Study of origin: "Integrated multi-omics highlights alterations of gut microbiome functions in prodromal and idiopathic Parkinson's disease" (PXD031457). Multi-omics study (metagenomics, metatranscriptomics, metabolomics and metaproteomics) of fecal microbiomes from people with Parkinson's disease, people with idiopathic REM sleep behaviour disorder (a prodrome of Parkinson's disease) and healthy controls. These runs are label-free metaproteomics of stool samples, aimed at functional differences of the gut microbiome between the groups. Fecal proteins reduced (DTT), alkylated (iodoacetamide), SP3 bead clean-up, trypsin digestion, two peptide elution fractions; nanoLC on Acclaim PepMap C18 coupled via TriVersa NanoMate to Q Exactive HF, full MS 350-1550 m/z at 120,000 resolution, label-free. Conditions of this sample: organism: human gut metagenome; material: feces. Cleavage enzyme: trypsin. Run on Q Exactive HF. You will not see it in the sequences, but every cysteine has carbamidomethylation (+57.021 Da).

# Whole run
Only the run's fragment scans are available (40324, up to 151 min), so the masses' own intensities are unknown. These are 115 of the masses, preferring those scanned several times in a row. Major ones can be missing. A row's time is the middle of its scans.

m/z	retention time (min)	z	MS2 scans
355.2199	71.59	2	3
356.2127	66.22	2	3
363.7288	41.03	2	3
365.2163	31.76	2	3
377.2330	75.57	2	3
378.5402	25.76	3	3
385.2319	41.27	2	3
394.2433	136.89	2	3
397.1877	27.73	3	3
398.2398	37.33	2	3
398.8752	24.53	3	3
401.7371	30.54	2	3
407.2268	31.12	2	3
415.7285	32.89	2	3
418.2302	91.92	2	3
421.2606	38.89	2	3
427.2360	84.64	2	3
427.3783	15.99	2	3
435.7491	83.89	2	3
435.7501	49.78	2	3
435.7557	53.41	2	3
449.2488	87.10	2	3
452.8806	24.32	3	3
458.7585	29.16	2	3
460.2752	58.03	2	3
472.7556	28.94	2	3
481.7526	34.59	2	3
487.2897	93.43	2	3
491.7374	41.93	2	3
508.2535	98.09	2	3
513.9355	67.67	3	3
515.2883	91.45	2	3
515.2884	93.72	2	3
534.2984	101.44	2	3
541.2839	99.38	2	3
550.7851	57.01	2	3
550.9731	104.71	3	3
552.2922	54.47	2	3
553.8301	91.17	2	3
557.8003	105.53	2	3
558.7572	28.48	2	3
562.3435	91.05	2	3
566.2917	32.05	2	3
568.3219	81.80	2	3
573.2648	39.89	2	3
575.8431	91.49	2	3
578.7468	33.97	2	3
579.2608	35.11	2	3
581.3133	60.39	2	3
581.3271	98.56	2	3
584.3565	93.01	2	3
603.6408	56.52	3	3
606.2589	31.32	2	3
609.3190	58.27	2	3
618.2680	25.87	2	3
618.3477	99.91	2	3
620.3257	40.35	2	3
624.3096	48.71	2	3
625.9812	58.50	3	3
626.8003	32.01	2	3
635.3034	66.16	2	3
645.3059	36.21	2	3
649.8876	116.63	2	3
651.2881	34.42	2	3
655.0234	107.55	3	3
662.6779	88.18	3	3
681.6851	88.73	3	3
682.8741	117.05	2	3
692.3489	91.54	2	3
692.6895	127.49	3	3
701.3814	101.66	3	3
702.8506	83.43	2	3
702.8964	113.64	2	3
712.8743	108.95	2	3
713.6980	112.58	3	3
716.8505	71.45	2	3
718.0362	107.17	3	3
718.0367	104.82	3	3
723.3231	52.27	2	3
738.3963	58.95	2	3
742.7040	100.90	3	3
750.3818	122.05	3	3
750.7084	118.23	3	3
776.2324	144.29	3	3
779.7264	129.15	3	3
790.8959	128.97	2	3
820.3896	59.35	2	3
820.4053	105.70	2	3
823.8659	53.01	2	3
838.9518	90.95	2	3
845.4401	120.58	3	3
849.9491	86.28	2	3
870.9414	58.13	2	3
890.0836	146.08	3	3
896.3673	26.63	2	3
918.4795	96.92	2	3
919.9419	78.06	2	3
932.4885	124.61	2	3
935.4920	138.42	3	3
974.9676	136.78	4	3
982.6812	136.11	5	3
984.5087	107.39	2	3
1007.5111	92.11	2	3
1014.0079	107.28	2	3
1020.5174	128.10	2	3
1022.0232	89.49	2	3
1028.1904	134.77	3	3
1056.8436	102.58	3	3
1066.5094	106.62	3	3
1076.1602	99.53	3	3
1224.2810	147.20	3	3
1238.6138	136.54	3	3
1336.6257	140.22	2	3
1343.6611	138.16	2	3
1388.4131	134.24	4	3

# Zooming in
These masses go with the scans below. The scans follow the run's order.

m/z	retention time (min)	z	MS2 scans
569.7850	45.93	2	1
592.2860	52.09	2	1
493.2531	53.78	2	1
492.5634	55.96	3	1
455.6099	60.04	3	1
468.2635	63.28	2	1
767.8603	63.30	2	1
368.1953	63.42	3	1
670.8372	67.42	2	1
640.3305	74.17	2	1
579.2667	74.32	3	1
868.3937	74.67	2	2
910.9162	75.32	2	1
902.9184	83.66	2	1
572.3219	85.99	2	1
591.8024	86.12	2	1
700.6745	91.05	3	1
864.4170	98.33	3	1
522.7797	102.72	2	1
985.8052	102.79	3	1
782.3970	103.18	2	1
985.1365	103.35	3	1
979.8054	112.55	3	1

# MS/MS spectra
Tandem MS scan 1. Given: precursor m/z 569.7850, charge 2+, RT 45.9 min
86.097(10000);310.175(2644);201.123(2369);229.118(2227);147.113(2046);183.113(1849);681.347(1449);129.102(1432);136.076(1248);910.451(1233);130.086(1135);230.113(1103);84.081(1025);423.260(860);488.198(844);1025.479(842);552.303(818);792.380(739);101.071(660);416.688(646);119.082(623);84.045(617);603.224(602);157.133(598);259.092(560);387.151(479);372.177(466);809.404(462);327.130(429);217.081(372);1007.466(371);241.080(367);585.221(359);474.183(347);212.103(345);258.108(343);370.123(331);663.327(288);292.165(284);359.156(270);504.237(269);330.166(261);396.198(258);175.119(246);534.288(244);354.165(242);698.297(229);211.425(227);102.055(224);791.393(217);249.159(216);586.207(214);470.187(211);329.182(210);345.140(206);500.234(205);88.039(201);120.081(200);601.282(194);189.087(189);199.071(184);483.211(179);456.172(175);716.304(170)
Ion assignments: 147.113 y(1) +K; 310.175 y(2) +Y; 423.260 y(3) +I; 552.303 y(4) +E; 681.347 y(5) +E; 809.404 y(6) +Q; 910.451 y(7) +T; 1025.479 y(8) +D; 229.118 b(2) +LD; 330.166 b(3) +T; 716.304 b(6) +QEE; 129.102 y(1)-H2O; 130.086 y(1)-NH3; 292.165 y(2)-H2O; 534.288 y(4)-H2O; 791.393 y(6)-H2O; 792.380 y(6)-NH3; 396.198 y(6)-H2O++; 1007.466 y(8)-H2O; 504.237 y(8)-H2O++; 698.297 b(6)-H2O; 201.123 a(2); 189.087 int DT-CO; 199.071 int DT-H2O; 212.103 int TQ-H2O; 217.081 int DT; 230.113 int TQ; 241.080 int EE-H2O; 258.108 int QE; 259.092 int EE; 327.130 int DTQ-H2O; 345.140 int DTQ; 354.165 int EEI-H2O; 359.156 int TQE; 372.177 int EEI; 387.151 int QEE; 474.183 int DTQE; 488.198 int TQEE; 500.234 int QEEI; 84.045 Imm-E-H2O; 84.081 Imm-K-NH3; 86.097 Imm-L/I; 88.039 Imm-D; 101.071 Imm-Q; 102.055 Imm-E; 136.076 Imm-Y
Best match: LDTQEEIYK [almost certain]

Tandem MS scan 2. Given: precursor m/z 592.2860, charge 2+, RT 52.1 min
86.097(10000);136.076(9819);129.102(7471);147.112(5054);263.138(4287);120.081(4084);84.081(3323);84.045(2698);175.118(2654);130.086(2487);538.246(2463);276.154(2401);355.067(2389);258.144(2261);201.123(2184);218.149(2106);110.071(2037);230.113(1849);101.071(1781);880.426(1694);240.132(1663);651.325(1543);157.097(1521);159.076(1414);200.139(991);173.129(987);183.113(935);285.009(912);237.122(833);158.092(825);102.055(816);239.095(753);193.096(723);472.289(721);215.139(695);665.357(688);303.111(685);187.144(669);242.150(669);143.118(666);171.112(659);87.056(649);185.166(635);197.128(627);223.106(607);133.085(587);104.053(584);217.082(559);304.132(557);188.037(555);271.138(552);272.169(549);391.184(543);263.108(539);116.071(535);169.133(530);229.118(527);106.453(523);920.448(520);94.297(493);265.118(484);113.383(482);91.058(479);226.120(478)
Ion assignments: 147.112 y(1) +K; 276.154 y(2) +E; 391.184 y(3) +D; 538.246 y(4) +F; 651.325 y(5) +I; 880.426 y(7) +TQ; 157.097 b(2) +VG; 304.132 b(3) +M(+15.99); 130.086 y(1)-NH3; 258.144 y(2)-H2O; 240.132 b(3)-CH4SO; 129.102 a(2); 230.113 int TQ; 242.150 int QI; 84.045 Imm-E-H2O; 84.081 Imm-K-NH3; 86.097 Imm-L/I; 101.071 Imm-Q; 102.055 Imm-E; 104.053 Imm-M; 120.081 Imm-F
Best match: VGM(+15.99)TQIFDEK [highly likely]

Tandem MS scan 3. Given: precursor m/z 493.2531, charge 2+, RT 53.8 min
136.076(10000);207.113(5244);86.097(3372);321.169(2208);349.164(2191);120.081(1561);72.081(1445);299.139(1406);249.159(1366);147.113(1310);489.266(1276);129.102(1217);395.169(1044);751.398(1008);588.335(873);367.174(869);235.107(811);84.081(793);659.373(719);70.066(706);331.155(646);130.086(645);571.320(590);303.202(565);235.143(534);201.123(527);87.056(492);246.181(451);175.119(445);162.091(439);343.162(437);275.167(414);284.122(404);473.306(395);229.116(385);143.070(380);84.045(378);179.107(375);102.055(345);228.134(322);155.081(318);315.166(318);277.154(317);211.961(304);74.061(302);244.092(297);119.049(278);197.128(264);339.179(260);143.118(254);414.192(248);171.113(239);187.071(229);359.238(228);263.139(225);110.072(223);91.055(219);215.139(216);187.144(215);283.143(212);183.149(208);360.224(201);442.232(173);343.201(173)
Ion assignments: 147.113 y(1) +K; 246.181 y(2) +V; 360.224 y(3) +N; 473.306 y(4) +L; 588.335 y(5) +D; 659.373 y(6) +A; 129.102 y(1)-H2O; 130.086 y(1)-NH3; 343.201 y(3)-NH3; 299.139 a(2); 343.162 int DLN; 414.192 int ADLN; 442.232 int DLNV; 72.081 Imm-V; 84.081 Imm-K-NH3; 86.097 Imm-L/I; 87.056 Imm-N; 136.076 Imm-Y
Best match: YYADLNVK [highly likely]

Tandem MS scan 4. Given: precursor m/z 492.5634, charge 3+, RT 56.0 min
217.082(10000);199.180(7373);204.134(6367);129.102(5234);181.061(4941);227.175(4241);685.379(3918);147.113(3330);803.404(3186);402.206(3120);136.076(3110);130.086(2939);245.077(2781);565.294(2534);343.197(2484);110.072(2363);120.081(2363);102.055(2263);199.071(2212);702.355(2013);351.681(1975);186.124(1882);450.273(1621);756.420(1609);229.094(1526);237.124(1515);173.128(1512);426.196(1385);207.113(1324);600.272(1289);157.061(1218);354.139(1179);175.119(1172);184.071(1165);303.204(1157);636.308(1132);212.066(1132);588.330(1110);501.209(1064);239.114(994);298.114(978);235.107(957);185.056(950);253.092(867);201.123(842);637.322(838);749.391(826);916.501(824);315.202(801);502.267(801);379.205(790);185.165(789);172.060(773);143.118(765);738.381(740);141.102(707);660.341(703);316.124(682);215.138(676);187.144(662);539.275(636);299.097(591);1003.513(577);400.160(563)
Ion assignments: 147.113 y(1) +K; 204.134 y(2) +G; 303.204 y(3) +V; 450.273 y(4) +F; 565.294 y(5) +D; 702.355 y(6) +H; 351.681 y(6)++; 803.404 y(7) +T; 402.206 y(7)++; 1003.513 y(9) +SI; 502.267 y(9)++; 245.077 b(2) +DE; 129.102 y(1)-H2O; 130.086 y(1)-NH3; 186.124 y(2)-H2O; 217.082 a(2); 298.114 int NNS-H2O; 316.124 int NNS; 354.139 int THD; 400.160 int HDF; 501.209 int THDF; 102.055 Imm-E; 110.072 Imm-H; 120.081 Imm-F
Best match: DENNSITHDFVGK [almost certain]

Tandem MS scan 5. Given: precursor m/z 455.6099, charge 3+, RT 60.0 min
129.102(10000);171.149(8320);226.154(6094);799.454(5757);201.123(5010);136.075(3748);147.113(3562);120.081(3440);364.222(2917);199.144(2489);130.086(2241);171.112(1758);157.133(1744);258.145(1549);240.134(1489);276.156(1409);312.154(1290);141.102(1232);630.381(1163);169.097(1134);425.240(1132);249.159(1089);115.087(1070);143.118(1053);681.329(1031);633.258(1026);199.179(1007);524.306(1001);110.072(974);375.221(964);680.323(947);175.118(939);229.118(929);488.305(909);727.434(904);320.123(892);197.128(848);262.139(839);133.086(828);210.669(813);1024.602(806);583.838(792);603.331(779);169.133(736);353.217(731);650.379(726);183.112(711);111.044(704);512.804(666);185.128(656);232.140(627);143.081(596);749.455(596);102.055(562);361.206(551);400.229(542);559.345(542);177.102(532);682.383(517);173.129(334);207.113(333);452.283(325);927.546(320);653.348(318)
Ion assignments: 147.113 y(1) +K; 276.156 y(2) +E; 375.221 y(3) +V; 488.305 y(4) +I; 603.331 y(5) +D; 799.454 y(7) +PV; 400.229 y(7)++; 927.546 y(8) +K; 1024.602 y(9) +P; 512.804 y(9)++; 583.838 y(11)++ +AA; 199.144 b(2) +VV; 129.102 y(1)-H2O; 130.086 y(1)-NH3; 258.145 y(2)-H2O; 171.149 a(2); 240.134 int AAP; 312.154 int PVD; 425.240 int PVDI; 524.306 int PVDIV; 650.379 int PKPVDI; 653.348 int PVDIVE; 102.055 Imm-E
Best match: VVAAPKPVDIVEK [almost certain]

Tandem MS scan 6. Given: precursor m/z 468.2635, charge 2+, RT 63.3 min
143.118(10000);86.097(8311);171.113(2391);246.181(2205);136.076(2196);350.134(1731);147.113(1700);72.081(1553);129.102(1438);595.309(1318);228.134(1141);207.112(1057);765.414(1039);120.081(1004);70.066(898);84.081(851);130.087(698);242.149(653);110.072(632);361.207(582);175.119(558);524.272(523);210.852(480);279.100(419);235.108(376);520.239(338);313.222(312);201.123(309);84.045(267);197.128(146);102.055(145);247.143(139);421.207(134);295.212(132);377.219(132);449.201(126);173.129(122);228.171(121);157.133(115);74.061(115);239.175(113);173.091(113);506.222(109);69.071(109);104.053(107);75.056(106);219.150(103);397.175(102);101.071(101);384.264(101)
Ion assignments: 147.113 y(1) +K; 246.181 y(2) +V; 361.207 y(3) +D; 524.272 y(4) +Y; 595.309 y(5) +A; 765.414 y(7) +GI; 171.113 b(2) +GL; 228.134 b(3) +G; 129.102 y(1)-H2O; 130.087 y(1)-NH3; 228.171 y(2)-H2O; 143.118 a(2); 207.112 int AY-CO; 235.108 int AY; 242.149 int GIA; 279.100 int YD; 350.134 int AYD; 449.201 int AYDV; 72.081 Imm-V; 84.081 Imm-K-NH3; 86.097 Imm-L/I; 136.076 Imm-Y
Best match: GLGIAYDVK [almost certain]

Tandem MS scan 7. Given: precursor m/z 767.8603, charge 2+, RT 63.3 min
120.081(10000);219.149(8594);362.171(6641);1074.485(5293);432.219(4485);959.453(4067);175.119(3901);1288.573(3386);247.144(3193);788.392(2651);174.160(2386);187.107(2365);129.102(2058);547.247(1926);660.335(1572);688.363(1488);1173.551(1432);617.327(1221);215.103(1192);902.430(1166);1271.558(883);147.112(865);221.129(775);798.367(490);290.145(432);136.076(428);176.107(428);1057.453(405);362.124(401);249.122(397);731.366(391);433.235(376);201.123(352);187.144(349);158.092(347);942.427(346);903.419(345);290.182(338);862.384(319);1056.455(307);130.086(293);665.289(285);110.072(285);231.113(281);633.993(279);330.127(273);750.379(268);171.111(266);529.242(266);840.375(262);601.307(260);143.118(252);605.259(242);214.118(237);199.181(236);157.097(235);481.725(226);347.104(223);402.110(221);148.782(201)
Ion assignments: 175.119 y(1) +R; 290.145 y(2) +D; 432.219 y(4) +AA; 547.247 y(5) +D; 660.335 y(6) +I; 731.366 y(7) +A; 788.392 y(8) +G; 902.430 y(9) +N; 959.453 y(10) +G; 1074.485 y(11) +D; 1173.551 y(12) +V; 1288.573 y(13) +D; 247.144 b(2) +FV; 362.171 b(3) +D; 158.092 y(1)-NH3; 529.242 y(5)-H2O; 942.427 y(10)-NH3; 1056.455 y(11)-H2O; 1057.453 y(11)-NH3; 1271.558 y(13)-NH3; 219.149 a(2); 187.107 int VD-CO; 215.103 int VD; 330.127 int DVD; 120.081 Imm-F; 903.419 y(9) M+1
Best match: FVDVDGNGAIDAADR [almost certain]

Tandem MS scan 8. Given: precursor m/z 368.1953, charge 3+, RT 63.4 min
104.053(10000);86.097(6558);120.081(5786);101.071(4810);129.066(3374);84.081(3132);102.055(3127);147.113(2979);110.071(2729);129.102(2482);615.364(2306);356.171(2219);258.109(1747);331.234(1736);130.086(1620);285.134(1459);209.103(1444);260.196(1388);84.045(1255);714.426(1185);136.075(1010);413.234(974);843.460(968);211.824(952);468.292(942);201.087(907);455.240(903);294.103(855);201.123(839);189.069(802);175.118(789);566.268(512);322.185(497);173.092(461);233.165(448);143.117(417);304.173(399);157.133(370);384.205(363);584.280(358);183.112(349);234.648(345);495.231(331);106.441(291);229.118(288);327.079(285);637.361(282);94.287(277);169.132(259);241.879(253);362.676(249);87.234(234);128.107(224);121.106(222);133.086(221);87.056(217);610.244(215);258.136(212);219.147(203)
Ion assignments: 147.113 y(1) +K; 260.196 y(2) +L; 331.234 y(3) +A; 468.292 y(4) +H; 234.648 y(4)++; 615.364 y(5) +F; 714.426 y(6) +V; 189.069 b(2) +MG; 129.102 y(1)-H2O; 130.086 y(1)-NH3; 413.234 y(7)-H2O++; 101.071 int GA-CO; 129.066 int GA; 173.092 int AE-CO; 201.087 int AE; 201.123 int EV-CO; 209.103 int HA; 229.118 int EV; 258.109 int GAE; 285.134 int FH; 322.185 int HAL; 356.171 int FHA; 384.205 int VFH; 455.240 int VFHA; 84.045 Imm-E-H2O; 84.081 Imm-K-NH3; 86.097 Imm-L/I; 102.055 Imm-E; 104.053 Imm-M; 110.071 Imm-H; 120.081 Imm-F
Best match: MGAEVFHALK [almost certain]

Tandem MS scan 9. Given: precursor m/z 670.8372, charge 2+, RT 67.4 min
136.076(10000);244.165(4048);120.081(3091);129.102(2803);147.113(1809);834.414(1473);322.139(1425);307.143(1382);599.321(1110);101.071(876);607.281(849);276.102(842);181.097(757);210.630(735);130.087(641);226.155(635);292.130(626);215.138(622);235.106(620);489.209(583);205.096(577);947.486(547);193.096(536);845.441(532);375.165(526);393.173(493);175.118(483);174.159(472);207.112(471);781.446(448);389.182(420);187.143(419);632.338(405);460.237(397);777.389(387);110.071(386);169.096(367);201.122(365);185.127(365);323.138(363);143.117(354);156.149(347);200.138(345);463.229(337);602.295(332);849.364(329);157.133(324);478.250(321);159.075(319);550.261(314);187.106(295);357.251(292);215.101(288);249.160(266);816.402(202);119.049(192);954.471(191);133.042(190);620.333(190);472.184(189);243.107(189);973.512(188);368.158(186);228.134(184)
Ion assignments: 147.113 y(1) +K; 307.143 y(2) +C; 463.229 y(4) +GV; 550.261 y(5) +S; 607.281 y(6) +G; 777.389 y(8) +GL; 834.414 y(9) +G; 947.486 y(10) +L; 159.075 b(2) +SA; 322.139 b(3) +Y; 393.173 b(4) +A; 129.102 y(1)-H2O; 130.087 y(1)-NH3; 389.182 y(3)-NH3; 816.402 y(9)-H2O; 375.165 b(4)-H2O; 602.295 b(7)-H2O; 157.133 int AL-CO; 185.127 int AL; 207.112 int AY-CO; 228.134 int LGG; 235.106 int AY; 133.042 Imm-C(cam); 136.076 Imm-Y; 323.138 b(3) M+1
Best match: SAYALGGLGSGVCK selected as M+1 [almost certain]

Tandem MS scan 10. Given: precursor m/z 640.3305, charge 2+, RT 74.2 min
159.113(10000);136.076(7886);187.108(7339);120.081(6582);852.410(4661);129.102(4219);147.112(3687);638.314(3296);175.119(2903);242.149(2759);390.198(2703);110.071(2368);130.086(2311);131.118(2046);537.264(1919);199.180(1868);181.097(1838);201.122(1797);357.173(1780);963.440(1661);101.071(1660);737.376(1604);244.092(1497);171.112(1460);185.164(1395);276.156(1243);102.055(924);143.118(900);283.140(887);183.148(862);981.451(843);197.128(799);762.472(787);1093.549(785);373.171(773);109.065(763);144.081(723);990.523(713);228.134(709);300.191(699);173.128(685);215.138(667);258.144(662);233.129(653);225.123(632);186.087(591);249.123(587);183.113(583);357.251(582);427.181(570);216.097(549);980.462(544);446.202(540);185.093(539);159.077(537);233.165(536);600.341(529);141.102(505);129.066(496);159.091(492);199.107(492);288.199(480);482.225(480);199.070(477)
Ion assignments: 147.112 y(1) +K; 276.156 y(2) +E; 390.198 y(3) +N; 537.264 y(4) +F; 638.314 y(5) +T; 737.376 y(6) +V; 852.410 y(7) +D; 980.462 y(8) +Q; 1093.549 y(9) +L; 187.108 b(2) +SV; 300.191 b(3) +L; 129.102 y(1)-H2O; 130.086 y(1)-NH3; 258.144 y(2)-H2O; 373.171 y(3)-NH3; 963.440 y(8)-NH3; 482.225 y(8)-NH3++; 159.113 a(2); 173.128 int VT-CO; 183.113 int VT-H2O; 201.122 int VT; 216.097 int QD-CO; 242.149 int LQ; 244.092 int QD; 249.123 int TF; 357.173 int LQD; 101.071 Imm-Q; 102.055 Imm-E; 120.081 Imm-F
Best match: SVLQDVTFNEK [almost certain]

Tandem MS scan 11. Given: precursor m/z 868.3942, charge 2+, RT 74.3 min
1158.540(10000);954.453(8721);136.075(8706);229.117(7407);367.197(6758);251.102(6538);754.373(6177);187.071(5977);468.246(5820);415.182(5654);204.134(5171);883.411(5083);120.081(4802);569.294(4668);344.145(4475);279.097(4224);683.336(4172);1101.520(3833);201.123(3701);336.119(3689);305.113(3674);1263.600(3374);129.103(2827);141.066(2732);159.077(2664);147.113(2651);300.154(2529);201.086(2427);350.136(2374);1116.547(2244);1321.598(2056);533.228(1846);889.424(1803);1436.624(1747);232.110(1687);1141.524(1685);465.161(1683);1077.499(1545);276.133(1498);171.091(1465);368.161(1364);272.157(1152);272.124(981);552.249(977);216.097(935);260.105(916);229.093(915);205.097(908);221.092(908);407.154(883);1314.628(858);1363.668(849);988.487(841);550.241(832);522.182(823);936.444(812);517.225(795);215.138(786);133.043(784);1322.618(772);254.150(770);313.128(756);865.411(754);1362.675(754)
Ion assignments: 147.113 y(1) +K; 204.134 y(2) +G; 367.197 y(3) +Y; 468.246 y(4) +T; 569.294 y(5) +T; 683.336 y(6) +N; 754.373 y(7) +A; 883.411 y(8) +E; 954.453 y(9) +A; 1101.520 y(10) +F; 1158.540 y(11) +G; 1321.598 y(12) +Y; 1436.624 y(13) +D; 187.071 b(2) +AD; 300.154 b(3) +I; 415.182 b(4) +D; 129.103 y(1)-H2O; 865.411 y(8)-H2O; 936.444 y(9)-H2O; 1141.524 y(11)-NH3; 159.077 a(2); 272.157 a(3); 201.086 int AE; 201.123 int DI-CO; 205.097 int GF; 216.097 int NT; 221.092 int YG; 229.117 int DI; 251.102 int DY-CO; 272.124 int AEA; 276.133 int GFA; 279.097 int DY; 336.119 int DYG; 344.145 int DID; 368.161 int YGF; 120.081 Imm-F; 136.075 Imm-Y; 1322.618 y(12) M+1
Best match: ADIDYGFAEANTTYGK [almost certain]

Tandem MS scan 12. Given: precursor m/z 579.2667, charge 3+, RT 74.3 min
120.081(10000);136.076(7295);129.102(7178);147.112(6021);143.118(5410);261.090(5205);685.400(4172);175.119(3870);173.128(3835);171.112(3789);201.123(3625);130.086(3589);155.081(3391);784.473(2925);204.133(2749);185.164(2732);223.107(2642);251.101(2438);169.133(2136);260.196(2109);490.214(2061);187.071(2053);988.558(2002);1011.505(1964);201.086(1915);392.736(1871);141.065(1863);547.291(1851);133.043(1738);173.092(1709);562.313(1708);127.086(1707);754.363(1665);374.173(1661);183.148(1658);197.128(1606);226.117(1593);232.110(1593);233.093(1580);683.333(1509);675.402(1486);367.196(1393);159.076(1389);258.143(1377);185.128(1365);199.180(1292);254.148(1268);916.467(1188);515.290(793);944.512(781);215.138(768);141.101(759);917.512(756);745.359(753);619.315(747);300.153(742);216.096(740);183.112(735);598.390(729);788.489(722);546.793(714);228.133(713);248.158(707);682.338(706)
Same neutral mass as scan 11, in a different charge state and at about the same time. Recurring here: scan 11's b(2), b(3), y(1), y(2), y(3), y(6) and y(7).
Ion assignments: 147.112 y(1) +K; 204.133 y(2) +G; 367.196 y(3) +Y; 683.333 y(6) +NTT; 754.363 y(7) +A; 187.071 b(2) +AD; 300.153 b(3) +I; 129.102 y(1)-H2O; 130.086 y(1)-NH3; 159.076 a(2); 120.081 Imm-F; 136.076 Imm-Y
Best match: ADIDYGFAEANTTYGK [highly likely]

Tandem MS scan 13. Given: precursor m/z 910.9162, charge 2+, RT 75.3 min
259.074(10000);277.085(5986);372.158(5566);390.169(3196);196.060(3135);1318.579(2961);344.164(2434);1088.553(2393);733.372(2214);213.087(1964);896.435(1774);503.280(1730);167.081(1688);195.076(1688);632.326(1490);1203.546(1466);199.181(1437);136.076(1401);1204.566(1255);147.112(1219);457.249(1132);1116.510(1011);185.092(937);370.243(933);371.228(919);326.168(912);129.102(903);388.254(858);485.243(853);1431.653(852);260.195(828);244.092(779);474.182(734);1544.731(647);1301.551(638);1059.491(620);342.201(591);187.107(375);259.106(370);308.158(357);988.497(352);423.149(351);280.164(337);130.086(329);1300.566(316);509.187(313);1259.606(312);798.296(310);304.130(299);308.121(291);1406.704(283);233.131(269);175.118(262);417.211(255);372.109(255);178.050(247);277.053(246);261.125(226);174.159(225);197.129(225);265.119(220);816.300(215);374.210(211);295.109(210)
Ion assignments: 147.112 y(1) +K; 260.195 y(2) +I; 388.254 y(3) +Q; 503.280 y(4) +D; 632.326 y(5) +E; 733.372 y(6) +T; 896.435 y(7) +Y; 1059.491 y(8) +Y; 1116.510 y(9) +G; 1203.546 y(10) +S; 1431.653 y(12) +ID; 1544.731 y(13) +L; 277.085 b(2) +EM(+15.99); 390.169 b(3) +L; 129.102 y(1)-H2O; 130.086 y(1)-NH3; 370.243 y(3)-H2O; 371.228 y(3)-NH3; 1301.551 y(11)-NH3; 213.087 b(2)-CH4SO; 259.074 b(2)-H2O; 326.168 b(3)-CH4SO; 372.158 b(3)-H2O; 485.243 b(4)-H2O; 233.131 int M(+15.99)L-CO; 244.092 int DQ; 261.125 int M(+15.99)L; 265.119 int YT; 308.121 int SGY; 342.201 int LID; 374.210 int M(+15.99)LI; 423.149 int DSGY; 474.182 int TEDQ; 509.187 int YTED; 136.076 Imm-Y; 1204.566 y(10) M+1
Best match: EM(+15.99)LIDSGYYTEDQIK [almost certain]

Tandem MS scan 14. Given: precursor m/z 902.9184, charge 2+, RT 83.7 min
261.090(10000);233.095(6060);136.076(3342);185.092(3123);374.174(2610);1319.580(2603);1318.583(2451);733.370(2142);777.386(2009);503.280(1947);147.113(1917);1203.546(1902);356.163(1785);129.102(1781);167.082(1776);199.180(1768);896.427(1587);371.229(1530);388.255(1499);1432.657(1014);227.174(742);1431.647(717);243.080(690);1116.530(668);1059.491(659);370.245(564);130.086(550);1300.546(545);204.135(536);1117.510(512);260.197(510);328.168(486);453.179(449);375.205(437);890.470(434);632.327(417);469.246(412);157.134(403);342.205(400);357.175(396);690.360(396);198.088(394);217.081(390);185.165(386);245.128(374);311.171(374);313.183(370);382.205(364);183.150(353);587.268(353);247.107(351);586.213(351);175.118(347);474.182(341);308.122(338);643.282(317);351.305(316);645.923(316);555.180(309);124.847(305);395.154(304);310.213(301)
Relative to scan 13, the neutral mass is about 16.00 Da lighter. Shared peaks include that scan's y(4), y(5), y(6), y(7), y(8), y(9), y(10) and y(12). Moved by the same mass: that scan's b(2) to 261.090, b(3) to 374.174.
Ion assignments: 147.113 y(1) +K; 260.197 y(2) +I; 388.255 y(3) +Q; 503.280 y(4) +D; 632.327 y(5) +E; 733.370 y(6) +T; 896.427 y(7) +Y; 1059.491 y(8) +Y; 1116.530 y(9) +G; 1203.546 y(10) +S; 1318.583 y(11) +D; 1431.647 y(12) +I; 261.090 b(2) +EM; 374.174 b(3) +L; 129.102 y(1)-H2O; 130.086 y(1)-NH3; 370.245 y(3)-H2O; 371.229 y(3)-NH3; 1300.546 y(11)-H2O; 243.080 b(2)-H2O; 356.163 b(3)-H2O; 469.246 b(4)-H2O; 233.095 a(2); 199.180 int LI-CO; 227.174 int LI; 245.128 int ML; 308.122 int SGY; 342.205 int LID; 357.175 int DQI; 474.182 int TEDQ; 136.076 Imm-Y; 1319.580 y(11) M+1; 1432.657 y(12) M+1
Best match: EMLIDSGYYTEDQIK [almost certain]

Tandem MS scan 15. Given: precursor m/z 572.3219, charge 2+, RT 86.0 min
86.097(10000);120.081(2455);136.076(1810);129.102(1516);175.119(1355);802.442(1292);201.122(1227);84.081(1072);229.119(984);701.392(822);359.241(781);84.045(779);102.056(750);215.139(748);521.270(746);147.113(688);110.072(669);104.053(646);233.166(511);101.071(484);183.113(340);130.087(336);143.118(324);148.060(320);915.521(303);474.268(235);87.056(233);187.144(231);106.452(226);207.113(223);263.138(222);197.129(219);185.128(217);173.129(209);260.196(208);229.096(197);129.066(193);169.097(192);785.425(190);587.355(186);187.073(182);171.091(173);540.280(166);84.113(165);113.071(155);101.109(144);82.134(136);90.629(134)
Ion assignments: 175.119 y(1) +R; 359.241 y(3) +AI; 474.268 y(4) +D; 587.355 y(5) +L; 701.392 y(6) +N; 802.442 y(7) +T; 915.521 y(8) +I; 229.119 b(2) +LD; 201.122 a(2); 185.128 int AI; 187.073 int DA; 187.144 int IT-CO; 197.129 int IT-H2O; 215.139 int IT; 86.097 Imm-L/I; 87.056 Imm-N
Best match: LDITNLDAIR [about even]; or LDITNIDAIR [about even]
Mass alone cannot separate the I and L versions.

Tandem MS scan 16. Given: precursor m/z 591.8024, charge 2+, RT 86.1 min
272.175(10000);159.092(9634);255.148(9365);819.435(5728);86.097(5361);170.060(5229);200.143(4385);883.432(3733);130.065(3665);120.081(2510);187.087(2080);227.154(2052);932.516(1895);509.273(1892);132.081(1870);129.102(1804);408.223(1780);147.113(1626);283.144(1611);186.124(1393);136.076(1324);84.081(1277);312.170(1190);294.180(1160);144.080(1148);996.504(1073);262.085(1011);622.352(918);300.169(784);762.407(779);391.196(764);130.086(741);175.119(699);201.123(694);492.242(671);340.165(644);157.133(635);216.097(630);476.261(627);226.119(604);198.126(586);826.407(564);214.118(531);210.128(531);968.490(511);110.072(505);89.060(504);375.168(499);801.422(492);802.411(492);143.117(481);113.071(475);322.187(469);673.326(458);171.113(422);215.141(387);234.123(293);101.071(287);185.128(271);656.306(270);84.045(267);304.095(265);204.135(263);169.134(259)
Ion assignments: 147.113 y(1) +K; 294.180 y(2) +F; 408.223 y(3) +N; 509.273 y(4) +T; 622.352 y(5) +L; 826.407 y(7) +GM(+15.99); 883.432 y(8) +G; 996.504 y(9) +L; 300.169 b(2) +WL; 129.102 y(1)-H2O; 130.086 y(1)-NH3; 391.196 y(3)-NH3; 492.242 y(4)-NH3; 762.407 y(7)-CH4SO; 819.435 y(8)-CH4SO; 932.516 y(9)-CH4SO; 272.175 a(2); 143.117 int LG-CO; 171.113 int LG; 215.141 int LT; 216.097 int TN; 262.085 int GGM(+15.99); 375.168 int LGGM(+15.99); 84.081 Imm-K-NH3; 86.097 Imm-L/I; 120.081 Imm-F; 159.092 Imm-W
Best match: WLGGM(+15.99)LTNFK [almost certain]

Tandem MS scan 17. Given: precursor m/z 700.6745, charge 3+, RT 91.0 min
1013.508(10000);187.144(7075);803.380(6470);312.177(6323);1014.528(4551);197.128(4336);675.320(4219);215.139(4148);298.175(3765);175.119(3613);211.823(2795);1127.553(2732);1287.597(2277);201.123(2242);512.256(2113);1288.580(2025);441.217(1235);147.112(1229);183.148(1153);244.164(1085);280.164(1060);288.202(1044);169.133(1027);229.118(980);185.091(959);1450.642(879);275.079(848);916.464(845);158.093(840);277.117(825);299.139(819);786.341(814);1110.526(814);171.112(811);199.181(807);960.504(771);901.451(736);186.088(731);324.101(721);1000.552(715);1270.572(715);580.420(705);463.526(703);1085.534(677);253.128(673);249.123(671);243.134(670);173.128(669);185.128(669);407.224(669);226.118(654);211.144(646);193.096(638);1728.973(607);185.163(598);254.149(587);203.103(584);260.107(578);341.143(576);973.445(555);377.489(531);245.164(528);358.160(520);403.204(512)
Ion assignments: 175.119 y(1) +R; 312.177 y(2) +H; 441.217 y(3) +E; 512.256 y(4) +A; 675.320 y(5) +Y; 803.380 y(6) +Q; 916.464 y(7) +I; 1013.508 y(8) +P; 1127.553 y(9) +N; 1287.597 y(10) +C; 1450.642 y(11) +Y; 215.139 b(2) +IT; 158.093 y(1)-NH3; 786.341 y(6)-NH3; 1110.526 y(9)-NH3; 1270.572 y(10)-NH3; 197.128 b(2)-H2O; 298.175 b(3)-H2O; 187.144 a(2); 171.112 int IG; 183.148 int PI-CO; 185.091 int TT-H2O; 203.103 int TT; 211.144 int PI; 275.079 int CN; 324.101 int YC; 1014.528 y(8) M+1; 1288.580 y(10) M+1
Best match: ITTIGYYCNPIQYAEHR selected as M+1 [almost certain]

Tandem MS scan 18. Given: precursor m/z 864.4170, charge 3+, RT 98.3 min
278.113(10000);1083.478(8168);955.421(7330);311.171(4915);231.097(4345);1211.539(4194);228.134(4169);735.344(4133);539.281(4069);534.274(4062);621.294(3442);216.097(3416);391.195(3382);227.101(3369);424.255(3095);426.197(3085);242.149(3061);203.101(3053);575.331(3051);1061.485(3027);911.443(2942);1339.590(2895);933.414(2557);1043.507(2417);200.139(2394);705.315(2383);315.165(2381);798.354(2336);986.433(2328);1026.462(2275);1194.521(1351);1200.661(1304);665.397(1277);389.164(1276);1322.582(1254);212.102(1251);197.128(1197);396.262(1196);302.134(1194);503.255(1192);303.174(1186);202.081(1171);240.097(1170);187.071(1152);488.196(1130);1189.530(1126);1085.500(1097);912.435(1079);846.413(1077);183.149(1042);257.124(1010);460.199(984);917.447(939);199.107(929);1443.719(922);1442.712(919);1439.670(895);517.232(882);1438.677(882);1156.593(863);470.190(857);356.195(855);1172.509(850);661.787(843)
Ion assignments: 534.274 y(4); 621.294 y(5) +S; 735.344 y(6) +N; 955.421 y(8) +GY; 1026.462 y(9) +A; 1083.478 y(10) +G; 1211.539 y(11) +Q; 1339.590 y(12) +Q; 1438.677 y(13) +V; 231.097 b(2) +TE; 302.134 b(3) +A; 488.196 b(5) +GE; 798.354 b(8) +PVN; 911.443 b(9) +I; 517.232 y(4)-NH3; 1194.521 y(11)-NH3; 1322.582 y(12)-NH3; 661.787 y(12)-NH3++; 1043.507 y(19)-H2O++; 470.190 b(5)-H2O; 203.101 a(2); 460.199 a(5); 187.071 int GE; 197.128 int PV; 199.107 int EP-CO; 200.139 int NI-CO; 202.081 int NS; 227.101 int EP; 228.134 int NI; 257.124 int QQ; 278.113 int YN; 311.171 int PVN; 356.195 int VQQ; 424.255 int PVNI; 912.435 b(9) M+1; 1439.670 y(13) M+1
Best match: TEAGEPVNILQ(+0.98)VQQGAGYNSPFDR [more likely than not]; or TEAGEPVN(+0.98)ILQVQQGAGYNSPFDR [less likely]

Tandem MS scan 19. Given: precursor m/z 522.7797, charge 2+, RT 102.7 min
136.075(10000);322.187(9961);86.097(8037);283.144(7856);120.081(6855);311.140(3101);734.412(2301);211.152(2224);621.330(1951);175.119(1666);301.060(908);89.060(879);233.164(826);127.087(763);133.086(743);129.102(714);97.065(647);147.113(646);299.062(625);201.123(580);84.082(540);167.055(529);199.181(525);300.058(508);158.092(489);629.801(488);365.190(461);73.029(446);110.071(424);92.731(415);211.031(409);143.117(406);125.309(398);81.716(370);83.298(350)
Ion assignments: 175.119 y(1) +R; 322.187 y(2) +F; 621.330 y(5) +LAD; 734.412 y(6) +I; 311.140 b(2) +YF; 158.092 y(1)-NH3; 283.144 a(2); 86.097 Imm-L/I; 120.081 Imm-F; 136.075 Imm-Y
Best match: YFILADFR [almost certain]

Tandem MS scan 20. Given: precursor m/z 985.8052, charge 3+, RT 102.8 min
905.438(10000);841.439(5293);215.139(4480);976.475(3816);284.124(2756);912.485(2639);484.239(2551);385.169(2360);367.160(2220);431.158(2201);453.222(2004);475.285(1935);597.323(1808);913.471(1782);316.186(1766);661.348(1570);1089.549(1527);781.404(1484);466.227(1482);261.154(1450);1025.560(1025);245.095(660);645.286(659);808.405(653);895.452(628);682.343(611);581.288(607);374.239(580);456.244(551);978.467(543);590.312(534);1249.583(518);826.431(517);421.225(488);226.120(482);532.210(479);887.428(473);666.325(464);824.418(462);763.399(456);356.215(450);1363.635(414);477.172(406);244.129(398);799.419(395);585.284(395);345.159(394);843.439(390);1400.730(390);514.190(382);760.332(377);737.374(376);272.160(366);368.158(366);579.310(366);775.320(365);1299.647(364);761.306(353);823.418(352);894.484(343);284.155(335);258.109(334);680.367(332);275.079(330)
Ion assignments: 261.154 y(2) +NK; 374.239 y(3) +L; 475.285 y(4) +T; 590.312 y(5) +D; 661.348 y(6) +A; 905.438 y(8) +PM(+15.99); 453.222 y(8)++; 976.475 y(9) +A; 1089.549 y(10) +L; 1249.583 y(11) +C; 1363.635 y(12) +N; 215.139 b(2) +TL; 316.186 b(3) +T; 799.419 b(8); 244.129 y(2)-NH3; 841.439 y(8)-CH4SO; 887.428 y(8)-H2O; 421.225 y(8)-CH4SO++; 912.485 y(9)-CH4SO; 1025.560 y(10)-CH4SO; 1299.647 y(12)-CH4SO; 581.288 b(6)-H2O; 781.404 b(8)-H2O; 894.484 b(9)-H2O; 245.095 int PM(+15.99); 272.160 int ISA; 275.079 int NC; 284.124 int PAD; 345.159 int CLA; 385.169 int TPAD; 431.158 int PM(+15.99)AD; 477.172 int CTTN; 484.239 int PADTV; 532.210 int PM(+15.99)ADT; 597.323 int PADTVI; 645.286 int PM(+15.99)ADTL
Best match: TLTPADTVISAASCTTNCLAPM(+15.99)ADTLNK selected as M+2 [highly likely]

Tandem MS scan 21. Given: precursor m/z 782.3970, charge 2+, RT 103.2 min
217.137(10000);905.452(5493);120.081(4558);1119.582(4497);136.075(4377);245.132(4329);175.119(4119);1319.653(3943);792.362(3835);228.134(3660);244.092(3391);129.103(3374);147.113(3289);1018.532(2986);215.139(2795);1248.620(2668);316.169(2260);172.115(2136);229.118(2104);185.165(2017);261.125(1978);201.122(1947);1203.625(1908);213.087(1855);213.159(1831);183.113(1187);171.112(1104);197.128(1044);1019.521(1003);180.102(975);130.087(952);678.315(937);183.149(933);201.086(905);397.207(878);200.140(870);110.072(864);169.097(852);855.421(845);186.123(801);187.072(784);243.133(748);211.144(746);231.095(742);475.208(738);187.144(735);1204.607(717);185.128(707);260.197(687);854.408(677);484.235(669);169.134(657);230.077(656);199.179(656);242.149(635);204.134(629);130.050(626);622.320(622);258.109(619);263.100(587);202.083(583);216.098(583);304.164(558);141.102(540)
Ion assignments: 175.119 y(1) +R; 304.164 y(2) +E; 678.315 y(5) +CTL; 792.362 y(6) +N; 905.452 y(7) +L; 1018.532 y(8) +L; 1119.582 y(9) +T; 1248.620 y(10) +E; 1319.653 y(11) +A; 245.132 b(2) +ML; 316.169 b(3) +A; 217.137 a(2); 1019.521 y(8) M+1
Best match: MLAETLLNCTLER [almost certain]

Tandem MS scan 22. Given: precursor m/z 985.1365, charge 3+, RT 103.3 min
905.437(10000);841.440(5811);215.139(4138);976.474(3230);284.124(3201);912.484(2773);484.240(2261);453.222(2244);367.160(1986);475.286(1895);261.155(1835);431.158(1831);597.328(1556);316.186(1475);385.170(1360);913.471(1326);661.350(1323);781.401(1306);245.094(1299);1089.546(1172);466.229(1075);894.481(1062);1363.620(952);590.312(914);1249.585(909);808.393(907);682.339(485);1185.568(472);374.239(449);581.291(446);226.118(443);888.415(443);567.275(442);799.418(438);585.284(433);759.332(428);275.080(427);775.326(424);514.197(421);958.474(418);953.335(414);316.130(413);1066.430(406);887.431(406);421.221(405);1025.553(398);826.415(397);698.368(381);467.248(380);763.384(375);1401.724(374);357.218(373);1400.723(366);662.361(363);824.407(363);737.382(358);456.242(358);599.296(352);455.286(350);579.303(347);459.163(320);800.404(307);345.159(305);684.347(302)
Ion assignments: 261.155 y(2) +NK; 374.239 y(3) +L; 475.286 y(4) +T; 590.312 y(5) +D; 661.350 y(6) +A; 808.393 y(7) +M(+15.99); 905.437 y(8) +P; 453.222 y(8)++; 976.474 y(9) +A; 1089.546 y(10) +L; 1249.585 y(11) +C; 1363.620 y(12) +N; 215.139 b(2) +TL; 316.186 b(3) +T; 599.296 b(6) +PAD; 799.418 b(8) +TV; 841.440 y(8)-CH4SO; 887.431 y(8)-H2O; 888.415 y(8)-NH3; 421.221 y(8)-CH4SO++; 912.484 y(9)-CH4SO; 958.474 y(9)-H2O; 1025.553 y(10)-CH4SO; 581.291 b(6)-H2O; 781.401 b(8)-H2O; 894.481 b(9)-H2O; 245.094 int PM(+15.99); 275.080 int NC; 284.124 int PAD; 316.130 int APM(+15.99); 345.159 int CLA; 385.170 int TPAD; 431.158 int PM(+15.99)AD; 484.240 int PADTV; 597.328 int PADTVI; 662.361 y(6) M+1
Best match: TLTPADTVISAASCTTNCLAPM(+15.99)ADTLNK [almost certain]

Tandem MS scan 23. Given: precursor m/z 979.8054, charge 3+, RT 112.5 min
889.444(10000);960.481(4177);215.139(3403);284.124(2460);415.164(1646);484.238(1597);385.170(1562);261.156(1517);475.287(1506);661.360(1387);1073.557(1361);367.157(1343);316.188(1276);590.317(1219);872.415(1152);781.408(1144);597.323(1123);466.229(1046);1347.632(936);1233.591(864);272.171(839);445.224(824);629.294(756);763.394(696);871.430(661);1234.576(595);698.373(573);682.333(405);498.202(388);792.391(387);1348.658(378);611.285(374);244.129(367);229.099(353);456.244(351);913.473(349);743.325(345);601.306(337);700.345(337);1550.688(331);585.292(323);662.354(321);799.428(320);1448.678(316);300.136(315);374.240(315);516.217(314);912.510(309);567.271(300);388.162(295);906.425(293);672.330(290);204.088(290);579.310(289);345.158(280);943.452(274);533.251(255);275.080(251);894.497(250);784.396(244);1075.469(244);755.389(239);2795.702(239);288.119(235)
Relative to scan 22, the neutral mass is about 15.99 Da lighter. Recurring here: that scan's b(2), b(3), b(8), y(2), y(3), y(4), y(5) and y(6). Moved by the same mass, divided by the ion's charge: that scan's y(7) to 792.391, y(8) to 889.444, y(8)++ to 445.224, y(9) to 960.481, y(10) to 1073.557.
Ion assignments: 261.156 y(2) +NK; 374.240 y(3) +L; 475.287 y(4) +T; 590.317 y(5) +D; 661.360 y(6) +A; 792.391 y(7) +M; 889.444 y(8) +P; 445.224 y(8)++; 960.481 y(9) +A; 1073.557 y(10) +L; 1233.591 y(11) +C; 1347.632 y(12) +N; 1448.678 y(13) +T; 215.139 b(2) +TL; 316.188 b(3) +T; 700.345 b(7); 799.428 b(8) +V; 912.510 b(9) +I; 244.129 y(2)-NH3; 871.430 y(8)-H2O; 872.415 y(8)-NH3; 943.452 y(9)-NH3; 682.333 b(7)-H2O; 781.408 b(8)-H2O; 894.497 b(9)-H2O; 229.099 int PM; 275.080 int NC; 284.124 int PAD; 288.119 int ADT; 300.136 int APM; 345.158 int CLA; 385.170 int TPAD; 388.162 int NCL; 415.164 int PMAD; 484.238 int PADTV; 516.217 int PMADT; 597.323 int PADTVI; 629.294 int PMADTL; 662.354 y(6) M+1; 1234.576 y(11) M+1; 1348.658 y(12) M+1
Best match: TLTPADTVISAASCTTNCLAPMADTLNK [almost certain]

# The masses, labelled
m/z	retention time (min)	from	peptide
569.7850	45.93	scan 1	LDTQEEIYK
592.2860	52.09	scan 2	VGM(+15.99)TQIFDEK
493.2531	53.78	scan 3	YYADLNVK
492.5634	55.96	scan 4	DENNSITHDFVGK
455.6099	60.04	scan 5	VVAAPKPVDIVEK
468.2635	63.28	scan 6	GLGIAYDVK
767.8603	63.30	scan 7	FVDVDGNGAIDAADR
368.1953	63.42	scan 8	MGAEVFHALK
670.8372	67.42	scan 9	SAYALGGLGSGVCK selected as M+1
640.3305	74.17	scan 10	SVLQDVTFNEK
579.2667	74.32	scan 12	ADIDYGFAEANTTYGK
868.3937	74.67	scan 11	ADIDYGFAEANTTYGK
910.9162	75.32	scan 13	EM(+15.99)LIDSGYYTEDQIK
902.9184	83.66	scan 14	EMLIDSGYYTEDQIK
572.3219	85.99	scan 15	LDITNLDAIR (I or L uncertain)
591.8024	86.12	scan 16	WLGGM(+15.99)LTNFK
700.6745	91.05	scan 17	ITTIGYYCNPIQYAEHR selected as M+1
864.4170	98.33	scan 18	TEAGEPVNILQ(+0.98)VQQGAGYNSPFDR (uncertain)
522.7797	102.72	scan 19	YFILADFR
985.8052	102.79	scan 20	TLTPADTVISAASCTTNCLAPM(+15.99)ADTLNK selected as M+2
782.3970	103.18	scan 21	MLAETLLNCTLER
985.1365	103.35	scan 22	TLTPADTVISAASCTTNCLAPM(+15.99)ADTLNK
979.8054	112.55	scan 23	TLTPADTVISAASCTTNCLAPMADTLNK